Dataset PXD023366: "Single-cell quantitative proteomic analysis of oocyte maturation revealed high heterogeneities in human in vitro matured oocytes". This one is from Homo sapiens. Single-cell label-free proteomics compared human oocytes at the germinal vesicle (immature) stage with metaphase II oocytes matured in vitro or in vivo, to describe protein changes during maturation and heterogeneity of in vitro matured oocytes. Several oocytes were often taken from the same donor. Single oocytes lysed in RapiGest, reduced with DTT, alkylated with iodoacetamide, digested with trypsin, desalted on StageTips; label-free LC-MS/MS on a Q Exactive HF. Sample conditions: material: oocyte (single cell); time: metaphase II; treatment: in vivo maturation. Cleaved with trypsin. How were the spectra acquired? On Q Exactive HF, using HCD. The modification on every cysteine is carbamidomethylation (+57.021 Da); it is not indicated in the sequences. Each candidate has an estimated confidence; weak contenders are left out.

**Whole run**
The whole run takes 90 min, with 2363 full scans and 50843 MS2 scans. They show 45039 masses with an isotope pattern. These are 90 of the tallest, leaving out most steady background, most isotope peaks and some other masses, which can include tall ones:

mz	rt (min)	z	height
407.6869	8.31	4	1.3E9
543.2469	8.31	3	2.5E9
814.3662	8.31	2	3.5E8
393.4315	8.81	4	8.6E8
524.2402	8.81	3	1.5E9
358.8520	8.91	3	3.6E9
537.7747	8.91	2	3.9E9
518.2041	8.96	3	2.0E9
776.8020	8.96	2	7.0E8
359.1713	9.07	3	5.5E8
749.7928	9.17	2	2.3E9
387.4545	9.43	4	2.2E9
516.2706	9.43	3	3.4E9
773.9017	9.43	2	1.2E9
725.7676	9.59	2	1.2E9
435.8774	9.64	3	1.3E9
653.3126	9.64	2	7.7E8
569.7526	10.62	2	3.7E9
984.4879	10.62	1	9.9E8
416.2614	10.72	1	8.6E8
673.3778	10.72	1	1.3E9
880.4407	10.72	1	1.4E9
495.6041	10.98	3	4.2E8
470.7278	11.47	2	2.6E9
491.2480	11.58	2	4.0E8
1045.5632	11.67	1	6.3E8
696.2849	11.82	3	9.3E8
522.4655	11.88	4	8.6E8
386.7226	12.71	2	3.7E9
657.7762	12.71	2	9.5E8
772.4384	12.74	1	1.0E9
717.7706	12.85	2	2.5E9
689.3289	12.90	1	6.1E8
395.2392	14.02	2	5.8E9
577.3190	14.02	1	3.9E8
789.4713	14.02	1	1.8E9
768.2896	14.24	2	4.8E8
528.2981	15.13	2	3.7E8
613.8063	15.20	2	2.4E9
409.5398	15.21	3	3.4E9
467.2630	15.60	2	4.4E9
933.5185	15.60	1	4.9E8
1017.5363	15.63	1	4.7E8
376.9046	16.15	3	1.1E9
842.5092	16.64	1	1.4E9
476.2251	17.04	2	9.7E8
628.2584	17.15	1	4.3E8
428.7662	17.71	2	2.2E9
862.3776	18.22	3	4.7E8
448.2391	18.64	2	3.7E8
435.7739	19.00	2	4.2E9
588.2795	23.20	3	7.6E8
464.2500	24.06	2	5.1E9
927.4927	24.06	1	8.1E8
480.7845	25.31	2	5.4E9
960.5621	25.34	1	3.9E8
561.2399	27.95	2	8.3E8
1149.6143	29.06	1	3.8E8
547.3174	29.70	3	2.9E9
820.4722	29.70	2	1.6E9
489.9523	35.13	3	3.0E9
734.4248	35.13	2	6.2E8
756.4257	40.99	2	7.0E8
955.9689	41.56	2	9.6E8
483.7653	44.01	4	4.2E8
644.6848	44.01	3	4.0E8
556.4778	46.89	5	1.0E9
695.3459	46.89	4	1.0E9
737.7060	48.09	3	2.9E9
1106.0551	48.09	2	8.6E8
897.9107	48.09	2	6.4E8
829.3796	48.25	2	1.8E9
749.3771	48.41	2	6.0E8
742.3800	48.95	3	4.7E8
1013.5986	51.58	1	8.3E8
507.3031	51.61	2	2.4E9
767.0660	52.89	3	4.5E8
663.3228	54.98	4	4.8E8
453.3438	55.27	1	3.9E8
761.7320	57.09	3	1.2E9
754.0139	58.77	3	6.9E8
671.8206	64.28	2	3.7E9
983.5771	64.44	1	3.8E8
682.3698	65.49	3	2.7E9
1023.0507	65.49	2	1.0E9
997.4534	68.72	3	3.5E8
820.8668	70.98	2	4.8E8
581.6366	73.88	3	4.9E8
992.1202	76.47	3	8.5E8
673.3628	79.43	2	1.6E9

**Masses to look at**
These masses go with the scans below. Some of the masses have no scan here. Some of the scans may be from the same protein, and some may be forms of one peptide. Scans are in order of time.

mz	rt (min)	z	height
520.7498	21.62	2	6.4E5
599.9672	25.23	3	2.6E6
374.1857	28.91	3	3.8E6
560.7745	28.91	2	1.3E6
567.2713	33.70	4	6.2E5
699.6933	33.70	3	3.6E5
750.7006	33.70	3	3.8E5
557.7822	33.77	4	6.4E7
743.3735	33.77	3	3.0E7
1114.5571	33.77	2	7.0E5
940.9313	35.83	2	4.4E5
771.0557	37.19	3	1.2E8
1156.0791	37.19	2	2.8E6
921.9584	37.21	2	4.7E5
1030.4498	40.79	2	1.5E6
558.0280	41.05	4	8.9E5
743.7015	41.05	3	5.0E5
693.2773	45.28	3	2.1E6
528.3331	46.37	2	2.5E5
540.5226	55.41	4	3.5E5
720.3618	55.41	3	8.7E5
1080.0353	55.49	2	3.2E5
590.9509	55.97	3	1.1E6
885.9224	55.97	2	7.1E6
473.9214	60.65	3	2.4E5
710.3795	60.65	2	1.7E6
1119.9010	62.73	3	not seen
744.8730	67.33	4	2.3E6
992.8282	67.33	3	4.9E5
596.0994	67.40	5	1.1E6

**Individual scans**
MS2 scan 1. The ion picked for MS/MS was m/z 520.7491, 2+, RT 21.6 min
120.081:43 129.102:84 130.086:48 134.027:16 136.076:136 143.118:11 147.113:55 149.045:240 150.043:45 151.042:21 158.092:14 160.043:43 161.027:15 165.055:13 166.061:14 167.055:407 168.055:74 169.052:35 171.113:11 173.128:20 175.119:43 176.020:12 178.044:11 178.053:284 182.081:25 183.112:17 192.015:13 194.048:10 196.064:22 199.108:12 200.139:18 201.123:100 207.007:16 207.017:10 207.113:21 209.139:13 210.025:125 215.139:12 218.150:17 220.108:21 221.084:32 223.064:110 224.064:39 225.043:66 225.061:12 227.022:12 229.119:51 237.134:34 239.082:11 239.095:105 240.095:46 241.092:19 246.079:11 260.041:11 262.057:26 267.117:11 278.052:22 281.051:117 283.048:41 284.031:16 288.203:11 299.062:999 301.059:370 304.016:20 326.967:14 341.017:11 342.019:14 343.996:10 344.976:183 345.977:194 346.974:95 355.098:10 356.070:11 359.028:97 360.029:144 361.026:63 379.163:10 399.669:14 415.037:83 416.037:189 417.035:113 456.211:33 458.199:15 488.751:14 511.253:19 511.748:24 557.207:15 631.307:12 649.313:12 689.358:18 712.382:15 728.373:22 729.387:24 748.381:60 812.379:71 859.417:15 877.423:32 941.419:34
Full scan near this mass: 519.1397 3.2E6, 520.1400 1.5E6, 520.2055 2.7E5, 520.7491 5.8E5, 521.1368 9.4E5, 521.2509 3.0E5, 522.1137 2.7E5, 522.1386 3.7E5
Proposed sequence: VEVRPMM(ox)Y (0.40) or VEVRPM(ox)MY (0.20)
Localization is not certain.
Peak assignments for the first candidate:
ion	m/z
y1+	182.08
y4+	557.21
y6+	812.38
y7+	941.42
b2+	229.12
b6+	712.38
b7+	859.42
y5-CH4SO+	649.31
y6-CH4SO+	748.38
y7-CH4SO+	877.42
a2+	201.12
p-CH4SO++	488.75
p-H2O++	511.75
Y immonium	136.08

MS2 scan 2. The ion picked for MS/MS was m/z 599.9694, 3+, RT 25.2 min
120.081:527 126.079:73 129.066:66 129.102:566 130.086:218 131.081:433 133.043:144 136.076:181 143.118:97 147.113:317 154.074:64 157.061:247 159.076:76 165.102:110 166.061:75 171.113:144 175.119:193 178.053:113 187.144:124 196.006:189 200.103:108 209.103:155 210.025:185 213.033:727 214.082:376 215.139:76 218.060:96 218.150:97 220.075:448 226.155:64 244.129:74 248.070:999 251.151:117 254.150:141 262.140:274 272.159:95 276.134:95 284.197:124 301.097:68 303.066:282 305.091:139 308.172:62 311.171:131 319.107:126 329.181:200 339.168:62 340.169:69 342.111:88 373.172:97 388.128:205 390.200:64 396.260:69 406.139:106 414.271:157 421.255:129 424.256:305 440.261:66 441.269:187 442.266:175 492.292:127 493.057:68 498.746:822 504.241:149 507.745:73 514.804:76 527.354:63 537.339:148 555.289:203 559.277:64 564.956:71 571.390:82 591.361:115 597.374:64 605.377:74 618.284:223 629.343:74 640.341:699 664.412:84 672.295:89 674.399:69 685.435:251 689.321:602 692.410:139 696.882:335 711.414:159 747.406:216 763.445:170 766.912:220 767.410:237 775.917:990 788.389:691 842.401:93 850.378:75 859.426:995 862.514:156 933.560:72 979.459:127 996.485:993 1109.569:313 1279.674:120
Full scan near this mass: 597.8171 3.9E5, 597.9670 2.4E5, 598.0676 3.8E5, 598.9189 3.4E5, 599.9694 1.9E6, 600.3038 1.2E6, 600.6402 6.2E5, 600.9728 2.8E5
Proposed sequence: SCGTIGLIHAVANNQDK (0.99)
Peak assignments:
ion	m/z
y1+	147.11
y2+	262.14
y3+	390.20
y4+	504.24
y5+	618.28
y7+	788.39
y8+	859.43
y9+	996.49
y9++	498.75
y12+	1279.67
y12++	640.34
y13++	696.88
y14++	747.41
y15++	775.92
b2+	248.07
b3+	305.09
b4+	406.14
b11+	1109.57
b11++	555.29
y1-H2O+	129.10
y1-NH3+	130.09
y2-H2O+	244.13
y3-NH3+	373.17
y6-NH3+	672.30
y8-NH3+	842.40
y9-NH3+	979.46
y15-H2O++	766.91
y15-NH3++	767.41
b4-H2O+	388.13
a2+	220.08
internal GT-CO	131.08
internal IG-CO	143.12
internal GT	159.08
internal IG	171.11
internal TI-CO	187.14
internal HA	209.10
internal TI	215.14
internal CG	218.06
internal IH	251.15
internal GTI-H2O	254.15
internal GTI	272.16
internal IGL	284.20
internal CGT-H2O	301.10
internal HAV	308.17
internal CGT	319.11
internal GTIG	329.18
internal GLIH	421.26
C(cam) immonium	133.04

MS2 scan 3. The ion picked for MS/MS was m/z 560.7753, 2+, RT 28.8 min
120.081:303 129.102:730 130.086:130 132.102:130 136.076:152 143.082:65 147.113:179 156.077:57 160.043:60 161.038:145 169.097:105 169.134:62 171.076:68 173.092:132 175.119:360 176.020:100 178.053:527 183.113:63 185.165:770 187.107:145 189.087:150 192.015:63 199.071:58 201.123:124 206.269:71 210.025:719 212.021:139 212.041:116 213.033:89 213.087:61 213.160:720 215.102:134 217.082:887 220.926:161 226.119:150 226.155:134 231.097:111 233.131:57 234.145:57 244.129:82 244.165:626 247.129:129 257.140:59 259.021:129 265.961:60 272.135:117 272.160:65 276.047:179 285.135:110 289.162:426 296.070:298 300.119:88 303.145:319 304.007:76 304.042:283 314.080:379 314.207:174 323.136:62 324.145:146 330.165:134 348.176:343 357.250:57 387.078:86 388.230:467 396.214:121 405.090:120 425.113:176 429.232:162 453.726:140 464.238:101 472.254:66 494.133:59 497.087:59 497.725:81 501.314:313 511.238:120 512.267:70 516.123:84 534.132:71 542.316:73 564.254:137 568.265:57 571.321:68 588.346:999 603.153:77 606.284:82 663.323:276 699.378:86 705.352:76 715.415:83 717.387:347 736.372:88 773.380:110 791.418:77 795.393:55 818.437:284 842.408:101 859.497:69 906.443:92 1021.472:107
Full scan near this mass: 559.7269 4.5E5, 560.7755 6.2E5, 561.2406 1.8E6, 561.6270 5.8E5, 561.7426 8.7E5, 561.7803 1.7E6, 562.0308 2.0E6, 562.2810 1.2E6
Proposed sequence: VDDKVNFHF (0.85)
Peak assignments:
ion	m/z
y2+	303.15
y4+	564.25
y5+	663.32
y6+	791.42
y6++	396.21
y7+	906.44
y7++	453.73
y8+	1021.47
y8++	511.24
b2+	215.10
y2-H2O+	285.14
a2+	187.11
F immonium	120.08

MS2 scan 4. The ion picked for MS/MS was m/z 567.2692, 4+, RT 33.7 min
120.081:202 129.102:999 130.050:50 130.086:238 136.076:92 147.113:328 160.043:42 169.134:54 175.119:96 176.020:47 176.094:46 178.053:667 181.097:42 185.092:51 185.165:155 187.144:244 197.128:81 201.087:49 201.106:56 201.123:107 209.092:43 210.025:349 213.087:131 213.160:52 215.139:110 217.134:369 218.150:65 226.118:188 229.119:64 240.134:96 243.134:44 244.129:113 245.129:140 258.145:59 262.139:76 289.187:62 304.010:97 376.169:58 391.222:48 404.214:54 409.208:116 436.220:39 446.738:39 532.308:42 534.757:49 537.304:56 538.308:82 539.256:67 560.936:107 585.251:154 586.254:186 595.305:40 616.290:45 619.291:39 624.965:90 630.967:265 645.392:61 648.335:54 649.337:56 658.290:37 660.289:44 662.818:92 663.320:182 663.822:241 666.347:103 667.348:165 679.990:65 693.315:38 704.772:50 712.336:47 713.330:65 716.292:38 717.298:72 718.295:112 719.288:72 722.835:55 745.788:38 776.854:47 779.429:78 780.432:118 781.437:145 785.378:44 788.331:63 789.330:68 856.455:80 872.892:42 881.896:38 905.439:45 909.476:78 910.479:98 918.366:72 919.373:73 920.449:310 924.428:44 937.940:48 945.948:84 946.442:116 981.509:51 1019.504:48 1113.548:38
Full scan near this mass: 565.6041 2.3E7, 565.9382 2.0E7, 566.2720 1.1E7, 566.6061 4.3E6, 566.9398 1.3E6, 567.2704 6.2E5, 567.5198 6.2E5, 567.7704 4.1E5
Proposed sequence: MPFPVNHGASSEDTLLKDAAK + a potassium ion in place of a proton (+37.956 Da) (site open) (0.40)
Peak assignments:
ion	m/z
y1+	147.11
y2+	218.15
y3+	289.19
y4+	404.21
y5+	532.31
y6+	645.39
y18++	945.95
y18+++	630.97
y19+++	679.99
y20+++	712.34
b3+	376.17
y1-H2O+	129.10
y1-NH3+	130.09
y2-NH3+	201.12
y5-NH3++	258.15
y14-H2O++	713.33
b14-H2O++	745.79
a2+	201.11
F immonium	120.08
y18++ iso1	946.44

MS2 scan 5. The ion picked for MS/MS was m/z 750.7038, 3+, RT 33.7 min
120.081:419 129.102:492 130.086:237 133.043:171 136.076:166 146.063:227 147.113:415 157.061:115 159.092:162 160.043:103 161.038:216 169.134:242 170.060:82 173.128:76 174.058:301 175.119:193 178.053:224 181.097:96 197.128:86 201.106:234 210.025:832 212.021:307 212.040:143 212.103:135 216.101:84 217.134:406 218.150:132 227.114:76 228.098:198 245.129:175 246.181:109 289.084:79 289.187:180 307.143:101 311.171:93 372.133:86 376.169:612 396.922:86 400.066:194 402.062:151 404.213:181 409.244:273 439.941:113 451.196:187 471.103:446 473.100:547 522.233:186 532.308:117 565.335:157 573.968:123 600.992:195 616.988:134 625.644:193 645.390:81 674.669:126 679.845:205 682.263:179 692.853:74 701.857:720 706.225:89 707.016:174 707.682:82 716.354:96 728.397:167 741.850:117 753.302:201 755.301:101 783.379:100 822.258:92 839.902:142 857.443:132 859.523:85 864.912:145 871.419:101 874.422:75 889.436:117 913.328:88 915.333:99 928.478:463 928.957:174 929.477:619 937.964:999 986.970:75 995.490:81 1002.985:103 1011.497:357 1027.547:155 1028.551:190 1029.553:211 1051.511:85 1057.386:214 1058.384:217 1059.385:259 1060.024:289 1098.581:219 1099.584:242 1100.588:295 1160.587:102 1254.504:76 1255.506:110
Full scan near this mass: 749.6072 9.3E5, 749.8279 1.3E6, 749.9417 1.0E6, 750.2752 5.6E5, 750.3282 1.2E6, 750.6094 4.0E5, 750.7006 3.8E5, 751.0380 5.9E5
Proposed sequence: MPFPVNHGASSEDTLLKDAAK, carrying a sodium ion in place of a proton (+21.982 Da) at an undetermined site (0.90)
Peak assignments:
ion	m/z
y1+	147.11
y2+	218.15
y3+	289.19
y4+	404.21
y5+	532.31
y6+	645.39
y8+	859.52
y16++	839.90
y17++	889.44
y18++	937.96
y18+++	625.64
y19++	1011.50
y19+++	674.67
y20++	1060.02
y20+++	707.02
b3+	376.17
y1-H2O+	129.10
y1-NH3+	130.09
y18-H2O++	928.96
y19-NH3++	1002.99
y20-NH3++	1051.51
a2+	201.11
internal PVN	311.17
F immonium	120.08

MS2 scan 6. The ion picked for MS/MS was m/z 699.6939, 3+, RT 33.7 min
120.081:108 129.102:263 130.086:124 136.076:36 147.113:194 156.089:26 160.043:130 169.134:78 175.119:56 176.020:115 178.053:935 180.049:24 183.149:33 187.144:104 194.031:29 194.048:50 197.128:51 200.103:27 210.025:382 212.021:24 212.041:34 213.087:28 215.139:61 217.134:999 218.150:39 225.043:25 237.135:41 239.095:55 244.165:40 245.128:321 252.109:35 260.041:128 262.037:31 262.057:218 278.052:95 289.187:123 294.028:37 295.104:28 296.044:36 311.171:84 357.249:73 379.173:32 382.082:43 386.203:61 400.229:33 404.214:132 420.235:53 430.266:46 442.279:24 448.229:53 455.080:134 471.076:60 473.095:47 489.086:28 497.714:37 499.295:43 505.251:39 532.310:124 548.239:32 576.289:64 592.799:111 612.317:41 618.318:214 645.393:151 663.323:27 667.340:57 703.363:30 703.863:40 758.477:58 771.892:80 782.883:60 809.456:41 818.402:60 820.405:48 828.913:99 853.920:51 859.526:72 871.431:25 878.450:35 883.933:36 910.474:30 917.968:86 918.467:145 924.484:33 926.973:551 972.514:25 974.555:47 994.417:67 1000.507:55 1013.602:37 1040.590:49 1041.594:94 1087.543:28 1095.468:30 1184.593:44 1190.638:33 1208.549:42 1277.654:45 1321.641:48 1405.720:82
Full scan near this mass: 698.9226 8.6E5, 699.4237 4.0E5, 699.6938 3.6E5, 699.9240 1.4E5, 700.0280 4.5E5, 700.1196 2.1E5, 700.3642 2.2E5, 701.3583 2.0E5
Compared with scan 5, this peptide measures about 153.03 Da lighter. The two peak together, so the shorter may have broken off the longer in the ion source. The peaks in common include that scan's y1+, y2+, y3+, y4+, y5+, y6+ and y8+.
Proposed sequence: PFPVNHGASSEDTLLKDAAK (0.99)
Peak assignments:
ion	m/z
y1+	147.11
y2+	218.15
y3+	289.19
y4+	404.21
y5+	532.31
y6+	645.39
y7+	758.48
y8+	859.53
y8++	430.27
y9+	974.56
y12+	1277.65
y14+	1405.72
y14++	703.36
y15++	771.89
y16++	828.91
y17++	878.45
y18++	926.97
y18+++	618.32
y19++	1000.51
y19+++	667.34
b2+	245.13
b8+	820.41
y1-H2O+	129.10
y1-NH3+	130.09
y4-H2O+	386.20
y18-H2O++	917.97
y18-NH3++	918.47
a2+	217.13
internal PV-CO	169.13
internal TL-CO	187.14
internal PV	197.13
internal TL	215.14
internal NH	252.11
internal PVN	311.17
internal PVNH	448.23
internal PVNHG	505.25
internal PVNHGA	576.29
F immonium	120.08
y14++ iso1	703.86

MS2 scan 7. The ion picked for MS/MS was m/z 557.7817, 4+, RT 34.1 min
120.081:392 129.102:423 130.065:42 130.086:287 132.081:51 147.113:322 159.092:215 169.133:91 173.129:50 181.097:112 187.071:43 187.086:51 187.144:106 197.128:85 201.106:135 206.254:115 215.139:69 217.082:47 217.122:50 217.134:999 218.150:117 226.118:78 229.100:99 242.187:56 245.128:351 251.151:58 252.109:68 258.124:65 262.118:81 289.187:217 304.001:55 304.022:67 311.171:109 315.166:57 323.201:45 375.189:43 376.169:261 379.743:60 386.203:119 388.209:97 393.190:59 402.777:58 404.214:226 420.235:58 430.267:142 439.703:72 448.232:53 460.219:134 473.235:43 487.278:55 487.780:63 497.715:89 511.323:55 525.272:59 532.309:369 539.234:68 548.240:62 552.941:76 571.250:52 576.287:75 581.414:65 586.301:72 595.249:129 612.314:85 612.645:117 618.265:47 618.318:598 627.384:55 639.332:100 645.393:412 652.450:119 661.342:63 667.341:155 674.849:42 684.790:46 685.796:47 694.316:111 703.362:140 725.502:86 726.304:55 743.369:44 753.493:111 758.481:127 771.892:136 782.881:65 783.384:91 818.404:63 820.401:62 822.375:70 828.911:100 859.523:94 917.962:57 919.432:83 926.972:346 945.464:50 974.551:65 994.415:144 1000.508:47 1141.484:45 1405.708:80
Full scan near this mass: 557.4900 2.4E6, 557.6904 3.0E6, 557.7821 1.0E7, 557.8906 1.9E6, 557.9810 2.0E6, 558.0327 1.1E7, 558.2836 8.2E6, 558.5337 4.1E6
Compared with scan 5, this peptide measures about 21.99 Da lighter. Shared peaks include scan 5's b3+, y1+, y2+, y3+, y4+, y5+, y6+ and y8+. Shifted by that mass, divided by the ion's charge: that scan's y16++ to 828.91, y18++ to 926.97, y18+++ to 618.32, y19++ to 1000.51, y19+++ to 667.34.
Proposed sequence: MPFPVNHGASSEDTLLKDAAK (0.99)
Peak assignments:
ion	m/z
y1+	147.11
y2+	218.15
y3+	289.19
y4+	404.21
y5+	532.31
y6+	645.39
y6++	323.20
y7+	758.48
y7++	379.74
y8+	859.52
y8++	430.27
y9+	974.55
y9++	487.78
y12++	639.33
y13++	674.85
y14+	1405.71
y14++	703.36
y15++	771.89
y16++	828.91
y16+++	552.94
y18++	926.97
y18+++	618.32
y19++	1000.51
y19+++	667.34
b2+	229.10
b3+	376.17
y1-H2O+	129.10
y1-NH3+	130.09
y4-H2O+	386.20
y6-H2O+	627.38
y16-NH3++	820.40
y18-H2O++	917.96
a2+	201.11
p+++	743.37
internal PV-CO	169.13
internal DA	187.07
internal TL-CO	187.14
internal PV	197.13
internal TL	215.14
internal SE	217.08
internal PF-CO	217.13
internal LK	242.19
internal PF	245.13
internal NH	252.11
internal PVN	311.17
internal KDA	315.17
internal PVNH	448.23
internal PVNHGA	576.29
F immonium	120.08

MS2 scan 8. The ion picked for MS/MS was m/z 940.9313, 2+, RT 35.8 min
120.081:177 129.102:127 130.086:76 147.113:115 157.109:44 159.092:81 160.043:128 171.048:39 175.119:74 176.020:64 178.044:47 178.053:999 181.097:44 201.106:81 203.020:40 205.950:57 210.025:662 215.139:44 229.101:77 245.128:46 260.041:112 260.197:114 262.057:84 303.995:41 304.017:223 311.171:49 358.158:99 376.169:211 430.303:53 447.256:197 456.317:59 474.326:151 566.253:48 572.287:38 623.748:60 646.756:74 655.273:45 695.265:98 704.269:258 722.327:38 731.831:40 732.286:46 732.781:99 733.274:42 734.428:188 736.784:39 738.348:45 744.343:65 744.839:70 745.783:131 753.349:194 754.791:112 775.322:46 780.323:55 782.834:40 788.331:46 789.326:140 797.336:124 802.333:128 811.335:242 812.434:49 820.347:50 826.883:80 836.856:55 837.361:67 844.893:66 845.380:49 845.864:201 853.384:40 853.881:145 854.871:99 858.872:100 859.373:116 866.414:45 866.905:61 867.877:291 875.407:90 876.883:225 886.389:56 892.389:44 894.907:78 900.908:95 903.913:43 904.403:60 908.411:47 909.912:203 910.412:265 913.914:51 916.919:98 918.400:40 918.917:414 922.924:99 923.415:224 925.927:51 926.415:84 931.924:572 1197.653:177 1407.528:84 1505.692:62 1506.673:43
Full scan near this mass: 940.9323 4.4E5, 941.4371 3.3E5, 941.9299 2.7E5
Compared with scan 7, this peptide measures about 347.25 Da lighter. Shared peaks include scan 7's b2+, b3+ and y1+. Moved by the same mass, divided by the ion's charge: that scan's y18++ to 753.35 (y14++ here), y19++ to 826.88 (y15++ here).
Proposed sequence: MPFPVNHGASSEDTLLK and a calcium ion in place of two protons (+37.947 Da), position not fixed by the fragments (0.90)
Peak assignments:
ion	m/z
y1+	147.11
y2+	260.20
y4+	474.33
y14+	1505.69
y14++	753.35
y15++	826.88
y16++	875.41
b2+	229.10
b3+	376.17
b5+	572.29
b12++	646.76
b13+	1407.53
b13++	704.27
b14++	754.79
b15++	811.34
b16++	867.88
y1-H2O+	129.10
y1-NH3+	130.09
y4-H2O+	456.32
y14-H2O++	744.34
y14-NH3++	744.84
b3-H2O+	358.16
b13-H2O++	695.27
b14-H2O++	745.78
b15-H2O++	802.33
b16-H2O++	858.87
a2+	201.11
p-H2O++	931.92
internal PVN	311.17
F immonium	120.08
b16-H2O++ iso1	859.37

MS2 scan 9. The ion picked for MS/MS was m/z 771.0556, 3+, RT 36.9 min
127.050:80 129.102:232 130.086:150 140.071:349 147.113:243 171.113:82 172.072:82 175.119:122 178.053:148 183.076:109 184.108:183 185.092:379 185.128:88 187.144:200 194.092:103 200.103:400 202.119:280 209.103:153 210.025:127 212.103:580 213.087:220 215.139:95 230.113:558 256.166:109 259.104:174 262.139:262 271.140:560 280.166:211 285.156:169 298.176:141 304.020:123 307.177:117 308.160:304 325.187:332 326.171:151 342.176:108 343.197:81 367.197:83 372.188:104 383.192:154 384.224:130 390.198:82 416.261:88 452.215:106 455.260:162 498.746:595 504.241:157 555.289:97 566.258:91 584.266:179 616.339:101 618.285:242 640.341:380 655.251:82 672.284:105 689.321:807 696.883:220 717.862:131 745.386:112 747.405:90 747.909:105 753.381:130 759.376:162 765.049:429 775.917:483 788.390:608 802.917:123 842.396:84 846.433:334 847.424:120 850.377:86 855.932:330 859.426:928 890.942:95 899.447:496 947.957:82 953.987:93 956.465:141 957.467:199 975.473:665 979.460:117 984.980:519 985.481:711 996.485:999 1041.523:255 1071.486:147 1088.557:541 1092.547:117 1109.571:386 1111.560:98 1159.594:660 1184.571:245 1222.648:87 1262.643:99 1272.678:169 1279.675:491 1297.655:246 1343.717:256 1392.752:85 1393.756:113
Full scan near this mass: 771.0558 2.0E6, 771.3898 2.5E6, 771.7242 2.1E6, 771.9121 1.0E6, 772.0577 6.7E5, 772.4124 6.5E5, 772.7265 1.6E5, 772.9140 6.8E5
Compared with scan 2, this peptide measures about 513.26 Da heavier. Shared peaks include that scan's y8+, y9+, y9++, y12+, y12++, y13++, y14++ and y15++.
Proposed sequence: QTIGNSCGTIGLIHAVANNQDK (0.99)
Peak assignments:
ion	m/z
y1+	147.11
y2+	262.14
y3+	390.20
y4+	504.24
y5+	618.29
y6+	689.32
y7+	788.39
y8+	859.43
y9+	996.49
y9++	498.75
y10+	1109.57
y10++	555.29
y11+	1222.65
y12+	1279.68
y12++	640.34
y13+	1392.75
y13++	696.88
y14++	747.41
y15++	775.92
y16++	855.93
y17++	899.45
y18++	956.47
y19++	984.98
y20++	1041.52
b2+	230.11
b3+	343.20
y1-H2O+	129.10
y1-NH3+	130.09
y3-H2O+	372.19
y8-NH3+	842.40
y9-NH3+	979.46
y10-NH3+	1092.55
y12-NH3+	1262.64
y17-NH3++	890.94
y18-NH3++	947.96
b2-H2O+	212.10
b2-NH3+	213.09
b3-H2O+	325.19
b3-NH3+	326.17
b4-NH3+	383.19
b6-NH3+	584.27
b11-H2O+	1071.49
b12-H2O+	1184.57
b13-H2O+	1297.66
b14-H2O++	717.86
b15-H2O++	753.38
b16-H2O++	802.92
a2+	202.12
p-H2O+++	765.05
internal IG	171.11
internal GN	172.07
internal TI-CO	187.14
internal HA	209.10
internal TI	215.14
internal GNS	259.10
internal IGN	285.16
y14++ iso1	747.91
y19++ iso1	985.48
y13+ iso1	1393.76
Apparently also in the isolation window: AQALAIETEAELQR (2+), giving y1+ 175.12, b2+ 200.10, b3+ 271.14, b4+ 384.22, y3+ 416.26, b5+ 455.26, y5+ 616.34, y6+ 745.39, y7+ 846.43, y8+ 975.47, y9+ 1088.56, y10+ 1159.59, y11+ 1272.68, y12+ 1343.72

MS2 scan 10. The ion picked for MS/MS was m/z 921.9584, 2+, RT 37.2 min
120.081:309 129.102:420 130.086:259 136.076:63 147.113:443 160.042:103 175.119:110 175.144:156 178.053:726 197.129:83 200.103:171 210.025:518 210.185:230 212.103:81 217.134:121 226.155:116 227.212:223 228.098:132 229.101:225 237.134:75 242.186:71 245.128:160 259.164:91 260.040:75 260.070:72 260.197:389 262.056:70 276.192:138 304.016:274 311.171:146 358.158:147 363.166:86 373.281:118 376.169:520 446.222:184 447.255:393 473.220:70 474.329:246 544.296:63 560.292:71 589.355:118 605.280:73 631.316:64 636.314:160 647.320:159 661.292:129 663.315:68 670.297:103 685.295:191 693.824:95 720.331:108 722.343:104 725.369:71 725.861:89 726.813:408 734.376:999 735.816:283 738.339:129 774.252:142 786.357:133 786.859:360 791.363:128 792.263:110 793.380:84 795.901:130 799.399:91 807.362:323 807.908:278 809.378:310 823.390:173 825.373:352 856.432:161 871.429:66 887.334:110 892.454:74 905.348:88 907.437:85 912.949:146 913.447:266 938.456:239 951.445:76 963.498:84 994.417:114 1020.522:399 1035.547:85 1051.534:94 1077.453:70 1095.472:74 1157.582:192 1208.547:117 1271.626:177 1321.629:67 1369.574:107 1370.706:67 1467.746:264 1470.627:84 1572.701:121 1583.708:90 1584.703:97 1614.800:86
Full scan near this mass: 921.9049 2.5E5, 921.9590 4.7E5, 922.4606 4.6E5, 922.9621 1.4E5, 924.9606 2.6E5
Compared with scan 8, this peptide measures about 37.95 Da lighter. Recurring here: that scan's b2+, b3+, y1+, y2+ and y4+. Shifted by that mass, divided by the ion's charge: that scan's b13+ to 1369.57, b13++ to 685.30, b14++ to 735.82, y14+ to 1467.75, y14++ to 734.38.
Proposed sequence: MPFPVNHGASSEDTLLK (0.99)
Peak assignments:
ion	m/z
y1+	147.11
y2+	260.20
y3+	373.28
y4+	474.33
y5+	589.36
y8+	892.45
y9+	963.50
y10+	1020.52
y11+	1157.58
y12+	1271.63
y12++	636.31
y13+	1370.71
y14+	1467.75
y14++	734.38
y15+	1614.80
y15++	807.91
y16++	856.43
b2+	229.10
b3+	376.17
b4+	473.22
b7+	823.39
b9+	951.45
b13+	1369.57
b13++	685.30
b14+	1470.63
b14++	735.82
b15+	1583.71
y1-H2O+	129.10
y1-NH3+	130.09
y2-H2O+	242.19
y14-H2O++	725.37
y14-NH3++	725.86
y15-NH3++	799.40
b3-H2O+	358.16
b14-H2O++	726.81
p-H2O++	912.95
p-NH3++	913.45
internal PV	197.13
internal PF-CO	217.13
internal PF	245.13
internal PVN	311.17
F immonium	120.08
b15+ iso1	1584.70

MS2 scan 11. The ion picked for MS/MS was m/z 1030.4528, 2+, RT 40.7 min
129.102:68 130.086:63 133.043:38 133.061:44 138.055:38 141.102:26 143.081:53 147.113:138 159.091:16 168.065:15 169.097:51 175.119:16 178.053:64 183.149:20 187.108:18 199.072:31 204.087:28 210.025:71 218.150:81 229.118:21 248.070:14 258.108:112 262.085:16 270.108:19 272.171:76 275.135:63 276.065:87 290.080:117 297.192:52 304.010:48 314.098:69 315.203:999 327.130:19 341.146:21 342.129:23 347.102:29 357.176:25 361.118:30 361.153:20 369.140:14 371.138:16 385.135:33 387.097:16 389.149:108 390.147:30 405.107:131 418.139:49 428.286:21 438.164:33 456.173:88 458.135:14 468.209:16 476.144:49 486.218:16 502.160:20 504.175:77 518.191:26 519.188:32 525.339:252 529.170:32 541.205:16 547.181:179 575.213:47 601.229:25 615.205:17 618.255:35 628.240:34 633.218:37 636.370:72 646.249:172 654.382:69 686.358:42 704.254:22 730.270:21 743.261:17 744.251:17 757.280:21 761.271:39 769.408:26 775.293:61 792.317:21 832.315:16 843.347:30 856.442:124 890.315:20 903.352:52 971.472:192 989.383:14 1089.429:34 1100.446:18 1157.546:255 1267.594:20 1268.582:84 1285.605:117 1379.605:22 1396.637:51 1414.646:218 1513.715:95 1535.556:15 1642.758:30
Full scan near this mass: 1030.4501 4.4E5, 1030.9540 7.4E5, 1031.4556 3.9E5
Proposed sequence: AADCEVEQWDSDEPIPAK (0.99)
Peak assignments:
ion	m/z
y1+	147.11
y2+	218.15
y3+	315.20
y4+	428.29
y5+	525.34
y6+	654.38
y7+	769.41
y8+	856.44
y9+	971.47
y10+	1157.55
y11+	1285.61
y12+	1414.65
y13+	1513.72
y14+	1642.76
b2+	143.08
b3+	258.11
b4+	418.14
b5+	547.18
b6+	646.25
b7+	775.29
b8+	903.35
b9+	1089.43
b13+	1535.56
y1-H2O+	129.10
y1-NH3+	130.09
y3-H2O+	297.19
y6-H2O+	636.37
y11-H2O+	1267.59
y11-NH3+	1268.58
y12-H2O+	1396.64
b5-H2O+	529.17
b6-H2O+	628.24
b7-H2O+	757.28
a4+	390.15
a5+	519.19
a6+	618.26
internal PA-CO	141.10
internal PA	169.10
internal EV	229.12
internal DC-CO	248.07
internal CE-CO	262.09
internal DC	276.07
internal CE	290.08
internal DEP	342.13
internal ADC	347.10
internal VEQ	357.18
internal CEV-H2O	371.14
internal DCE-H2O	387.10
internal CEV	389.15
internal DCE	405.11
internal ADCE	476.14
internal EVEQ	486.22
internal DCEV	504.18
internal CEVE	518.19
C(cam) immonium	133.04
W immonium	159.09

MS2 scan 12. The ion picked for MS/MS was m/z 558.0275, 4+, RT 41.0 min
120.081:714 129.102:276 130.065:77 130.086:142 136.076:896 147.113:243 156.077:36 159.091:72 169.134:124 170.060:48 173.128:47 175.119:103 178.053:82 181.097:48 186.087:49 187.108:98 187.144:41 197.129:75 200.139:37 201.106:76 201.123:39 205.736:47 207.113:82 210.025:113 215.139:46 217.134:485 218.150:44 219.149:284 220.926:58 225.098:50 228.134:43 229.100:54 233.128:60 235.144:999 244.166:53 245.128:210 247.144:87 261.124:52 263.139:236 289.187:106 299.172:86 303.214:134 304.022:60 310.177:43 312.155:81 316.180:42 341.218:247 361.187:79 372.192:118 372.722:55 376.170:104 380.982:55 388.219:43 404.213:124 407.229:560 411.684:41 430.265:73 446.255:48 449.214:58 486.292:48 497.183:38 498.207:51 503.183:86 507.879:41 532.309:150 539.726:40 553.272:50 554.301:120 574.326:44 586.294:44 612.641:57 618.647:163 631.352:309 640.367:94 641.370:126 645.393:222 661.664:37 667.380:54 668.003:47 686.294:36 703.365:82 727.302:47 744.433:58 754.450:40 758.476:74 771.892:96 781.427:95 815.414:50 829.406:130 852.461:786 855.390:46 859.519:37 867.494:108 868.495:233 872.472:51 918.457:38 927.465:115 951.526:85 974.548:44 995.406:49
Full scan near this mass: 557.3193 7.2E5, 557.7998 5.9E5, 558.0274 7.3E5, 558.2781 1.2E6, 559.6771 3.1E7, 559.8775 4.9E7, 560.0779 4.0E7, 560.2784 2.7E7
Against scan 7, the neutral mass is about 0.98 Da heavier. Recurring here: scan 7's y5+, y6+, y7+, y8+, y8++, y9+, y14++ and y15++. Shifted by that mass, divided by the ion's charge: that scan's y16++ to 829.41, y16+++ to 553.27, y18++ to 927.47, y18+++ to 618.65.
Proposed sequence: MPFPVN(deam)HGASSEDTLLKDAAK (0.98)
Peak assignments:
ion	m/z
y1+	147.11
y2+	218.15
y3+	289.19
y4+	404.21
y5+	532.31
y6+	645.39
y7+	758.48
y8+	859.52
y8++	430.27
y9+	974.55
y14++	703.37
y15++	771.89
y16++	829.41
y16+++	553.27
y17+++	586.29
y18++	927.47
y18+++	618.65
b2+	229.10
b3+	376.17
y1-H2O+	129.10
y1-NH3+	130.09
y2-H2O+	200.14
y2-NH3+	201.12
y18-H2O++	918.46
b14-H2O++	727.30
a2+	201.11
internal PVN(deam)	312.16
internal PVN(deam)H	449.21
F immonium	120.08

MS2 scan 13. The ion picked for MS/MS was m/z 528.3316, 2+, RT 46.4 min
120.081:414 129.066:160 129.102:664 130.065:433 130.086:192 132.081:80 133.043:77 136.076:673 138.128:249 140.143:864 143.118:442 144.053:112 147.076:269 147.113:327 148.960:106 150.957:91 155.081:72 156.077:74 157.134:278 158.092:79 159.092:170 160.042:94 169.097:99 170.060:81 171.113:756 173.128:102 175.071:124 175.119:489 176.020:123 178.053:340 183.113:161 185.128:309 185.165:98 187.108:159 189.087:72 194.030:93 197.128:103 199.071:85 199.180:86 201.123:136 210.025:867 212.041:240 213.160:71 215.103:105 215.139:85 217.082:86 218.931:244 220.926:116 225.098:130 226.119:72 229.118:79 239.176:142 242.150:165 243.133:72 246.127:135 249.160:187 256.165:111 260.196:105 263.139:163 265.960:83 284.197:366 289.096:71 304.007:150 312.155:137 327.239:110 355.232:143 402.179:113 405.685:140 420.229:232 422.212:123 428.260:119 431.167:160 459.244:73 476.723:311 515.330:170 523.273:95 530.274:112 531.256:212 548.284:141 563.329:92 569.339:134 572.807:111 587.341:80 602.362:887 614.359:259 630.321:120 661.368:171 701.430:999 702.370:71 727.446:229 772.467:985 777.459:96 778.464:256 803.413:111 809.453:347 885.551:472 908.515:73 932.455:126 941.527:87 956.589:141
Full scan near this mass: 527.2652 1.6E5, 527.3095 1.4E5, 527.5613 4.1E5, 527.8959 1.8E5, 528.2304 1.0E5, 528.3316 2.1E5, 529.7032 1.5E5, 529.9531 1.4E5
Proposed sequence: VALAVSLNLR (0.99)
Peak assignments:
ion	m/z
y1+	175.12
y4+	515.33
y5+	602.36
y6+	701.43
y7+	772.47
y8+	885.55
y9+	956.59
b2+	171.11
b3+	284.20
b4+	355.23
y1-NH3+	158.09
a2+	143.12
a4+	327.24
internal ALA	256.17

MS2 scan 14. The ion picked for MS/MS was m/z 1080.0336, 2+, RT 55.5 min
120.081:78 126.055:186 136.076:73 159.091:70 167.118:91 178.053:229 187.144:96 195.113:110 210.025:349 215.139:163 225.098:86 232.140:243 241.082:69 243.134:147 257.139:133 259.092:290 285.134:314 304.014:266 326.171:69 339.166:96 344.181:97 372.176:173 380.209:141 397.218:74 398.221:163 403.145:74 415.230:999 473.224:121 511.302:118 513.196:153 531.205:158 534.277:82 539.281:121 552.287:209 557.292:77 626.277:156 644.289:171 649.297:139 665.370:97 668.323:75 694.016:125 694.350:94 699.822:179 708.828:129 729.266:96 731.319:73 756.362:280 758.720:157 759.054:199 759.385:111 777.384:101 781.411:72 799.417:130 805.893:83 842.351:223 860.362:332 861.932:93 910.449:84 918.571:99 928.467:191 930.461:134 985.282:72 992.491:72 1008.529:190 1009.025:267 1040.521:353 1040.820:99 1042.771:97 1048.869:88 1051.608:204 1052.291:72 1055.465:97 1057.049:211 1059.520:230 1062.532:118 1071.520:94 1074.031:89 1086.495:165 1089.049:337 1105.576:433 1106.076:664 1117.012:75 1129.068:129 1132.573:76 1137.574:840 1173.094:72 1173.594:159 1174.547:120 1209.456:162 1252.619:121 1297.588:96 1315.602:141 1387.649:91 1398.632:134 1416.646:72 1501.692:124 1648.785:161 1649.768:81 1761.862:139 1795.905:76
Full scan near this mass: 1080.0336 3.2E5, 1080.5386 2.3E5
Proposed sequence: HFILFNNVDGHLYELDGR (0.90)
Peak assignments:
ion	m/z
y2+	232.14
y9+	1059.52
y10+	1174.55
y12+	1387.65
y13+	1501.69
y14+	1648.79
y15+	1761.86
b2+	285.13
b3+	398.22
b4+	511.30
b3-H2O+	380.21
b13-NH3++	777.38
b15-NH3+	1795.91
a2+	257.14
p-NH3++	1071.52
F immonium	120.08
Y immonium	136.08

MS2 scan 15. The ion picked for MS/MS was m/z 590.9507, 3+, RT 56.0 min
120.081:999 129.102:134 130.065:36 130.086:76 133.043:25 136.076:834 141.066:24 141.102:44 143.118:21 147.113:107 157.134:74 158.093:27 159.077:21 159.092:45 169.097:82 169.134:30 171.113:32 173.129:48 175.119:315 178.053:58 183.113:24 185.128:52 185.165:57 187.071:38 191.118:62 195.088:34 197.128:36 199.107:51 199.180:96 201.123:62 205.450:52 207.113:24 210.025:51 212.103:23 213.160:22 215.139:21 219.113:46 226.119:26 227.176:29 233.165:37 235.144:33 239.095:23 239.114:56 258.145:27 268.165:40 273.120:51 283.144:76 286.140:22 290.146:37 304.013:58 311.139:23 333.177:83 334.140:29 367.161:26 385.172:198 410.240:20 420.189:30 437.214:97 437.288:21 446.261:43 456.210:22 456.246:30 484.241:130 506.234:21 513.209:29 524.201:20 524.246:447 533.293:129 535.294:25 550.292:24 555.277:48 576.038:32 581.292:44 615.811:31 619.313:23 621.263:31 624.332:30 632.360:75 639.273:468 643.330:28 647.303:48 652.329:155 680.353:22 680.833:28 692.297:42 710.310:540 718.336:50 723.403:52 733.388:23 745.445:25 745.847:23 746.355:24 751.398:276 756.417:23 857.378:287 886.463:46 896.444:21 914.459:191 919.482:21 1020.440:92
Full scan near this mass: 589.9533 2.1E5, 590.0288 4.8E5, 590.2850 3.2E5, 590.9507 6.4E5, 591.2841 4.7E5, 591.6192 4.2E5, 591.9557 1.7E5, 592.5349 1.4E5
Proposed sequence: APVPTGEVYFADSFDR (0.99)
Peak assignments:
ion	m/z
y1+	175.12
y2+	290.15
y3+	437.21
y3++	219.11
y4+	524.25
y5+	639.27
y6+	710.31
y7+	857.38
y8+	1020.44
b2+	169.10
b3+	268.17
b7+	652.33
b8+	751.40
b9+	914.46
y1-NH3+	158.09
y2-NH3+	273.12
y3-NH3+	420.19
y4-H2O+	506.23
y5-H2O+	621.26
y6-H2O+	692.30
b8-H2O+	733.39
b9-H2O+	896.44
a2+	141.10
a7+	624.33
a8+	723.40
a9+	886.46
internal TG-H2O	141.07
internal TG	159.08
internal PV-CO	169.13
internal PT-CO	171.11
internal GE	187.07
internal PV	197.13
internal PT	199.11
internal YF-CO	283.14
internal GEV	286.14
internal YF	311.14
internal FAD	334.14
internal PTGE	385.17
internal PTGEV	484.24
internal PVPTGE	581.29
internal PTGEVY	647.30
F immonium	120.08
Y immonium	136.08

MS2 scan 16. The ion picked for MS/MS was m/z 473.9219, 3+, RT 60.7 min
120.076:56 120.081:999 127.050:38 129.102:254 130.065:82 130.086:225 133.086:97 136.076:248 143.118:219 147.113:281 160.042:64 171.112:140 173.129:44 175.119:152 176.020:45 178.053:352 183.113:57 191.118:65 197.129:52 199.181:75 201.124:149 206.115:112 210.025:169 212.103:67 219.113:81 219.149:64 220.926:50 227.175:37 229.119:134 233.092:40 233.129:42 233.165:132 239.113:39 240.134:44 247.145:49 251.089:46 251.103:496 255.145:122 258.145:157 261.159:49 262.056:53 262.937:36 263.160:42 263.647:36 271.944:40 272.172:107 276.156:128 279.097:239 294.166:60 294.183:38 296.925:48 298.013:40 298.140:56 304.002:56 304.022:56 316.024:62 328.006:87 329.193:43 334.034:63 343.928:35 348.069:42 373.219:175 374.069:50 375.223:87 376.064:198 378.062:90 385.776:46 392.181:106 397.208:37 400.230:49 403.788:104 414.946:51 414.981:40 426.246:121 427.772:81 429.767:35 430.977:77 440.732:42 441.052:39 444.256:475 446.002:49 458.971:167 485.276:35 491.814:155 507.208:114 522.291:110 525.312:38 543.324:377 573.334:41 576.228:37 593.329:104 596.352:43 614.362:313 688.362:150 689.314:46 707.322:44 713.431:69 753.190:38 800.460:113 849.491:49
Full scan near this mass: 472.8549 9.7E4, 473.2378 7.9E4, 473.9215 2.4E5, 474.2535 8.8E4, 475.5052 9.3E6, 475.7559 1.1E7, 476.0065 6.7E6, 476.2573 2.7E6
Proposed sequence: DYIDISVAVATPR (0.99)
Peak assignments:
ion	m/z
y1+	175.12
y2+	272.17
y3+	373.22
y4+	444.26
y5+	543.32
y6+	614.36
y7+	713.43
y8+	800.46
b2+	279.10
b3+	392.18
b4+	507.21
b6+	707.32
y2-NH3+	255.15
y4-H2O+	426.25
y5-H2O+	525.31
y5-H2O++	263.16
y6-H2O+	596.35
b6-H2O+	689.31
a2+	251.10
internal SVA-H2O	240.13
internal SVA	258.15
Y immonium	136.08

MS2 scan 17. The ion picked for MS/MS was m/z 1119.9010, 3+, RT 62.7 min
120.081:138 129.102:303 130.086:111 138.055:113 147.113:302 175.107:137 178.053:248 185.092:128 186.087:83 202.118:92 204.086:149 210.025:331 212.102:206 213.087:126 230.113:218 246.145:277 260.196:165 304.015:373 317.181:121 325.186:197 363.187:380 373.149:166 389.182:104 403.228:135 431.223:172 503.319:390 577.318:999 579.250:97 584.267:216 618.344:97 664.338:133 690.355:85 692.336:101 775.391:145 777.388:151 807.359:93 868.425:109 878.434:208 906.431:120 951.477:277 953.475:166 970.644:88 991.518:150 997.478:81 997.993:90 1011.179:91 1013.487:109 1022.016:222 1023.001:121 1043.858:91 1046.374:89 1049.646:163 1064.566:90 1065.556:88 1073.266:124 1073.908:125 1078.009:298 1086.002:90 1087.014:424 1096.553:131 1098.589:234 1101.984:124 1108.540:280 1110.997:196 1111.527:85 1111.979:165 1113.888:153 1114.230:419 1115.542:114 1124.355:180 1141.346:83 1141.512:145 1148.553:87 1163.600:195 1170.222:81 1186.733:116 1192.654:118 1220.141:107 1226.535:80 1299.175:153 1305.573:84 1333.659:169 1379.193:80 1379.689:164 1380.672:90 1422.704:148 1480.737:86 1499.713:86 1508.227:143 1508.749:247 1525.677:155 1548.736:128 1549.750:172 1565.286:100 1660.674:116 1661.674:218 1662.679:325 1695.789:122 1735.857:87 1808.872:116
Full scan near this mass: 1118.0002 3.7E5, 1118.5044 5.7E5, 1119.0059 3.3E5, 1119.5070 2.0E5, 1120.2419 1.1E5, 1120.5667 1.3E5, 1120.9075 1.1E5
Compared with scan 9, the neutral mass is about 1046.54 Da heavier. The peaks in common include that scan's b2+ and y1+. Shifted by that mass, divided by the ion's charge: that scan's y6+ to 1735.86 (y16+ here), y9++ to 1022.02 (y19++ here), y12++ to 1163.60 (y22++ here), y13++ to 1220.14 (y23++ here), y15++ to 1299.18 (y25++ here).
Proposed sequence: QTIGNSCGTIGLIHAVAN(deam)NQDKLGFEDGSVLK (0.90) or QTIGNSCGTIGLIHAVANN(deam)QDKLGFEDGSVLK (0.10)
Localization is not certain.
Peak assignments for the first candidate:
ion	m/z
y1+	147.11
y2+	260.20
y5+	503.32
y6+	618.34
y9+	951.48
y10+	1064.57
y11+	1192.65
y14++	775.39
y16+	1735.86
y16++	868.43
y18++	953.48
y19++	1022.02
y22++	1163.60
y23++	1220.14
y25++	1299.18
y26++	1379.19
y27++	1422.70
y29++	1508.23
b2+	230.11
b18+	1808.87
b30++	1549.75
y1-H2O+	129.10
y1-NH3+	130.09
y19-NH3++	1013.49
y29-NH3++	1499.71
b2-H2O+	212.10
b2-NH3+	213.09
b3-H2O+	325.19
b6-NH3+	584.27
a2+	202.12
p-H2O+++	1113.89
p-NH3+++	1114.23
F immonium	120.08
y26++ iso1	1379.69

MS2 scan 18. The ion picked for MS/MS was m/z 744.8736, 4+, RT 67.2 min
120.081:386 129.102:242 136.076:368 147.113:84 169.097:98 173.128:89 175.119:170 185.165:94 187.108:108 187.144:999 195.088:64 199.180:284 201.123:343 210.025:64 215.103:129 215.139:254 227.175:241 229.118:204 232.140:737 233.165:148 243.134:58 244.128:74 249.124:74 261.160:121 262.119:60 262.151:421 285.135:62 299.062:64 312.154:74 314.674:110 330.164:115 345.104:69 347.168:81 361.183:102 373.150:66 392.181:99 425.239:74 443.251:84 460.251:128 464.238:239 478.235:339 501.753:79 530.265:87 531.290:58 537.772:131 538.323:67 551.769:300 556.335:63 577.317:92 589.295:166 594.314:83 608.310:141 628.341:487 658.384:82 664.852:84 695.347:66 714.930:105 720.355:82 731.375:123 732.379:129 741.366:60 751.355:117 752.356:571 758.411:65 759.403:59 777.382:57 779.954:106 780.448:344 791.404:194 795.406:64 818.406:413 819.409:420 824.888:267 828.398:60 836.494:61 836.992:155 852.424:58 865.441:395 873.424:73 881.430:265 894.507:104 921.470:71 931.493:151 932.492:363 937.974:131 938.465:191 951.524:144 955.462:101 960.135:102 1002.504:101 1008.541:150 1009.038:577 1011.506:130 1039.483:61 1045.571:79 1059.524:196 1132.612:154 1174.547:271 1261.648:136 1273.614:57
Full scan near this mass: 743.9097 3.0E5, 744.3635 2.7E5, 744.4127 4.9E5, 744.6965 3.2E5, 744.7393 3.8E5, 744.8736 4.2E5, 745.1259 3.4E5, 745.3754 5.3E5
Compared with scan 14, the neutral mass is about 817.41 Da heavier. Shared peaks include that scan's y2+, y9+ and y10+.
Proposed sequence: VDDKVNFHFILFNNVDGHLYELDGR (0.99)
Peak assignments:
ion	m/z
y1+	175.12
y2+	232.14
y3+	347.17
y4+	460.25
y5+	589.30
y6+	752.36
y7+	865.44
y8+	1002.50
y8++	501.75
y9+	1059.52
y9++	530.27
y10+	1174.55
y11+	1273.61
y13++	751.36
y14++	824.89
y15++	881.43
y16++	937.97
y17++	1011.51
y18+++	720.36
b2+	215.10
b7+	818.41
b8+	955.46
b8++	478.24
b9++	551.77
b10++	608.31
b11++	664.85
b13++	795.41
b14++	852.42
a2+	187.11
F immonium	120.08
Y immonium	136.08
b7+ iso1	819.41
Apparently also in the isolation window: LLESLISPDCVLK (2+), giving y1+ 147.11, b2+ 227.18, b4+ 443.25, b5+ 556.34, y6+ 731.38, y8+ 931.49

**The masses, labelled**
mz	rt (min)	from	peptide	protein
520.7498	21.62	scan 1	VEVRPMM(ox)Y (only a guess)	DLST, if the peptide is right
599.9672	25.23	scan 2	SCGTIGLIHAVANNQDK	UCHL1
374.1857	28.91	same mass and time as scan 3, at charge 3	VDDKVNFHF	UCHL1
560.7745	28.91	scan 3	VDDKVNFHF	UCHL1
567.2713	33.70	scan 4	MPFPVNHGASSEDTLLKDAAK with a potassium ion in place of a proton (+37.956 Da) (unlocalised) (only a guess)	UCHL1, if the peptide is right
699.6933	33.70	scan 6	PFPVNHGASSEDTLLKDAAK	UCHL1
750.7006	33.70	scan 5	MPFPVNHGASSEDTLLKDAAK + a sodium ion in place of a proton (+21.982 Da) (site open)	UCHL1
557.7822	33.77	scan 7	MPFPVNHGASSEDTLLKDAAK	UCHL1
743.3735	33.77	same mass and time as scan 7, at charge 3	MPFPVNHGASSEDTLLKDAAK	UCHL1
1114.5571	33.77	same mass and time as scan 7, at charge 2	MPFPVNHGASSEDTLLKDAAK	UCHL1
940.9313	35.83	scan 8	MPFPVNHGASSEDTLLK and a calcium ion in place of two protons (+37.947 Da), position not fixed by the fragments	UCHL1
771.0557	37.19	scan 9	QTIGNSCGTIGLIHAVANNQDK	UCHL1
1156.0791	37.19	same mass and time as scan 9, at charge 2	QTIGNSCGTIGLIHAVANNQDK	UCHL1
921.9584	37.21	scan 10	MPFPVNHGASSEDTLLK	UCHL1
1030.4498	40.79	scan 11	AADCEVEQWDSDEPIPAK	GRHPR
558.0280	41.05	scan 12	MPFPVN(deam)HGASSEDTLLKDAAK	UCHL1
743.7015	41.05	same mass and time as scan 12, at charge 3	MPFPVN(deam)HGASSEDTLLKDAAK	UCHL1
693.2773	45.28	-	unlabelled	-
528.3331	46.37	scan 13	VALAVSLNLR	MVK
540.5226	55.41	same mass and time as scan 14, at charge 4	HFILFNNVDGHLYELDGR	UCHL1
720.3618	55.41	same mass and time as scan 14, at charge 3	HFILFNNVDGHLYELDGR	UCHL1
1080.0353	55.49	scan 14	HFILFNNVDGHLYELDGR	UCHL1
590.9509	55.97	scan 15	APVPTGEVYFADSFDR	CANX
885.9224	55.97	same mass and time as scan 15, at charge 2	APVPTGEVYFADSFDR	CANX
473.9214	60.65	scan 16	DYIDISVAVATPR	DLST
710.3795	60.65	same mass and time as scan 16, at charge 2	DYIDISVAVATPR	DLST
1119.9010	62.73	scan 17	QTIGNSCGTIGLIHAVAN(deam)NQDKLGFEDGSVLK (site uncertain)	UCHL1
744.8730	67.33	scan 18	VDDKVNFHFILFNNVDGHLYELDGR	UCHL1
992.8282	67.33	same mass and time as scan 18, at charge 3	VDDKVNFHFILFNNVDGHLYELDGR	UCHL1
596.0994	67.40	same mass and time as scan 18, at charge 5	VDDKVNFHFILFNNVDGHLYELDGR	UCHL1

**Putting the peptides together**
- Scans 2, 3, 5, 6, 7, 8, 9, 10, 12, 14, 17 and 18: 9 peptides of Ubiquitin carboxyl-terminal hydrolase isozyme L1 (UCHL1, P09936). These scans cover residues 84-115 and 154-199 of its 223 residues. Scan 4 may belong here too.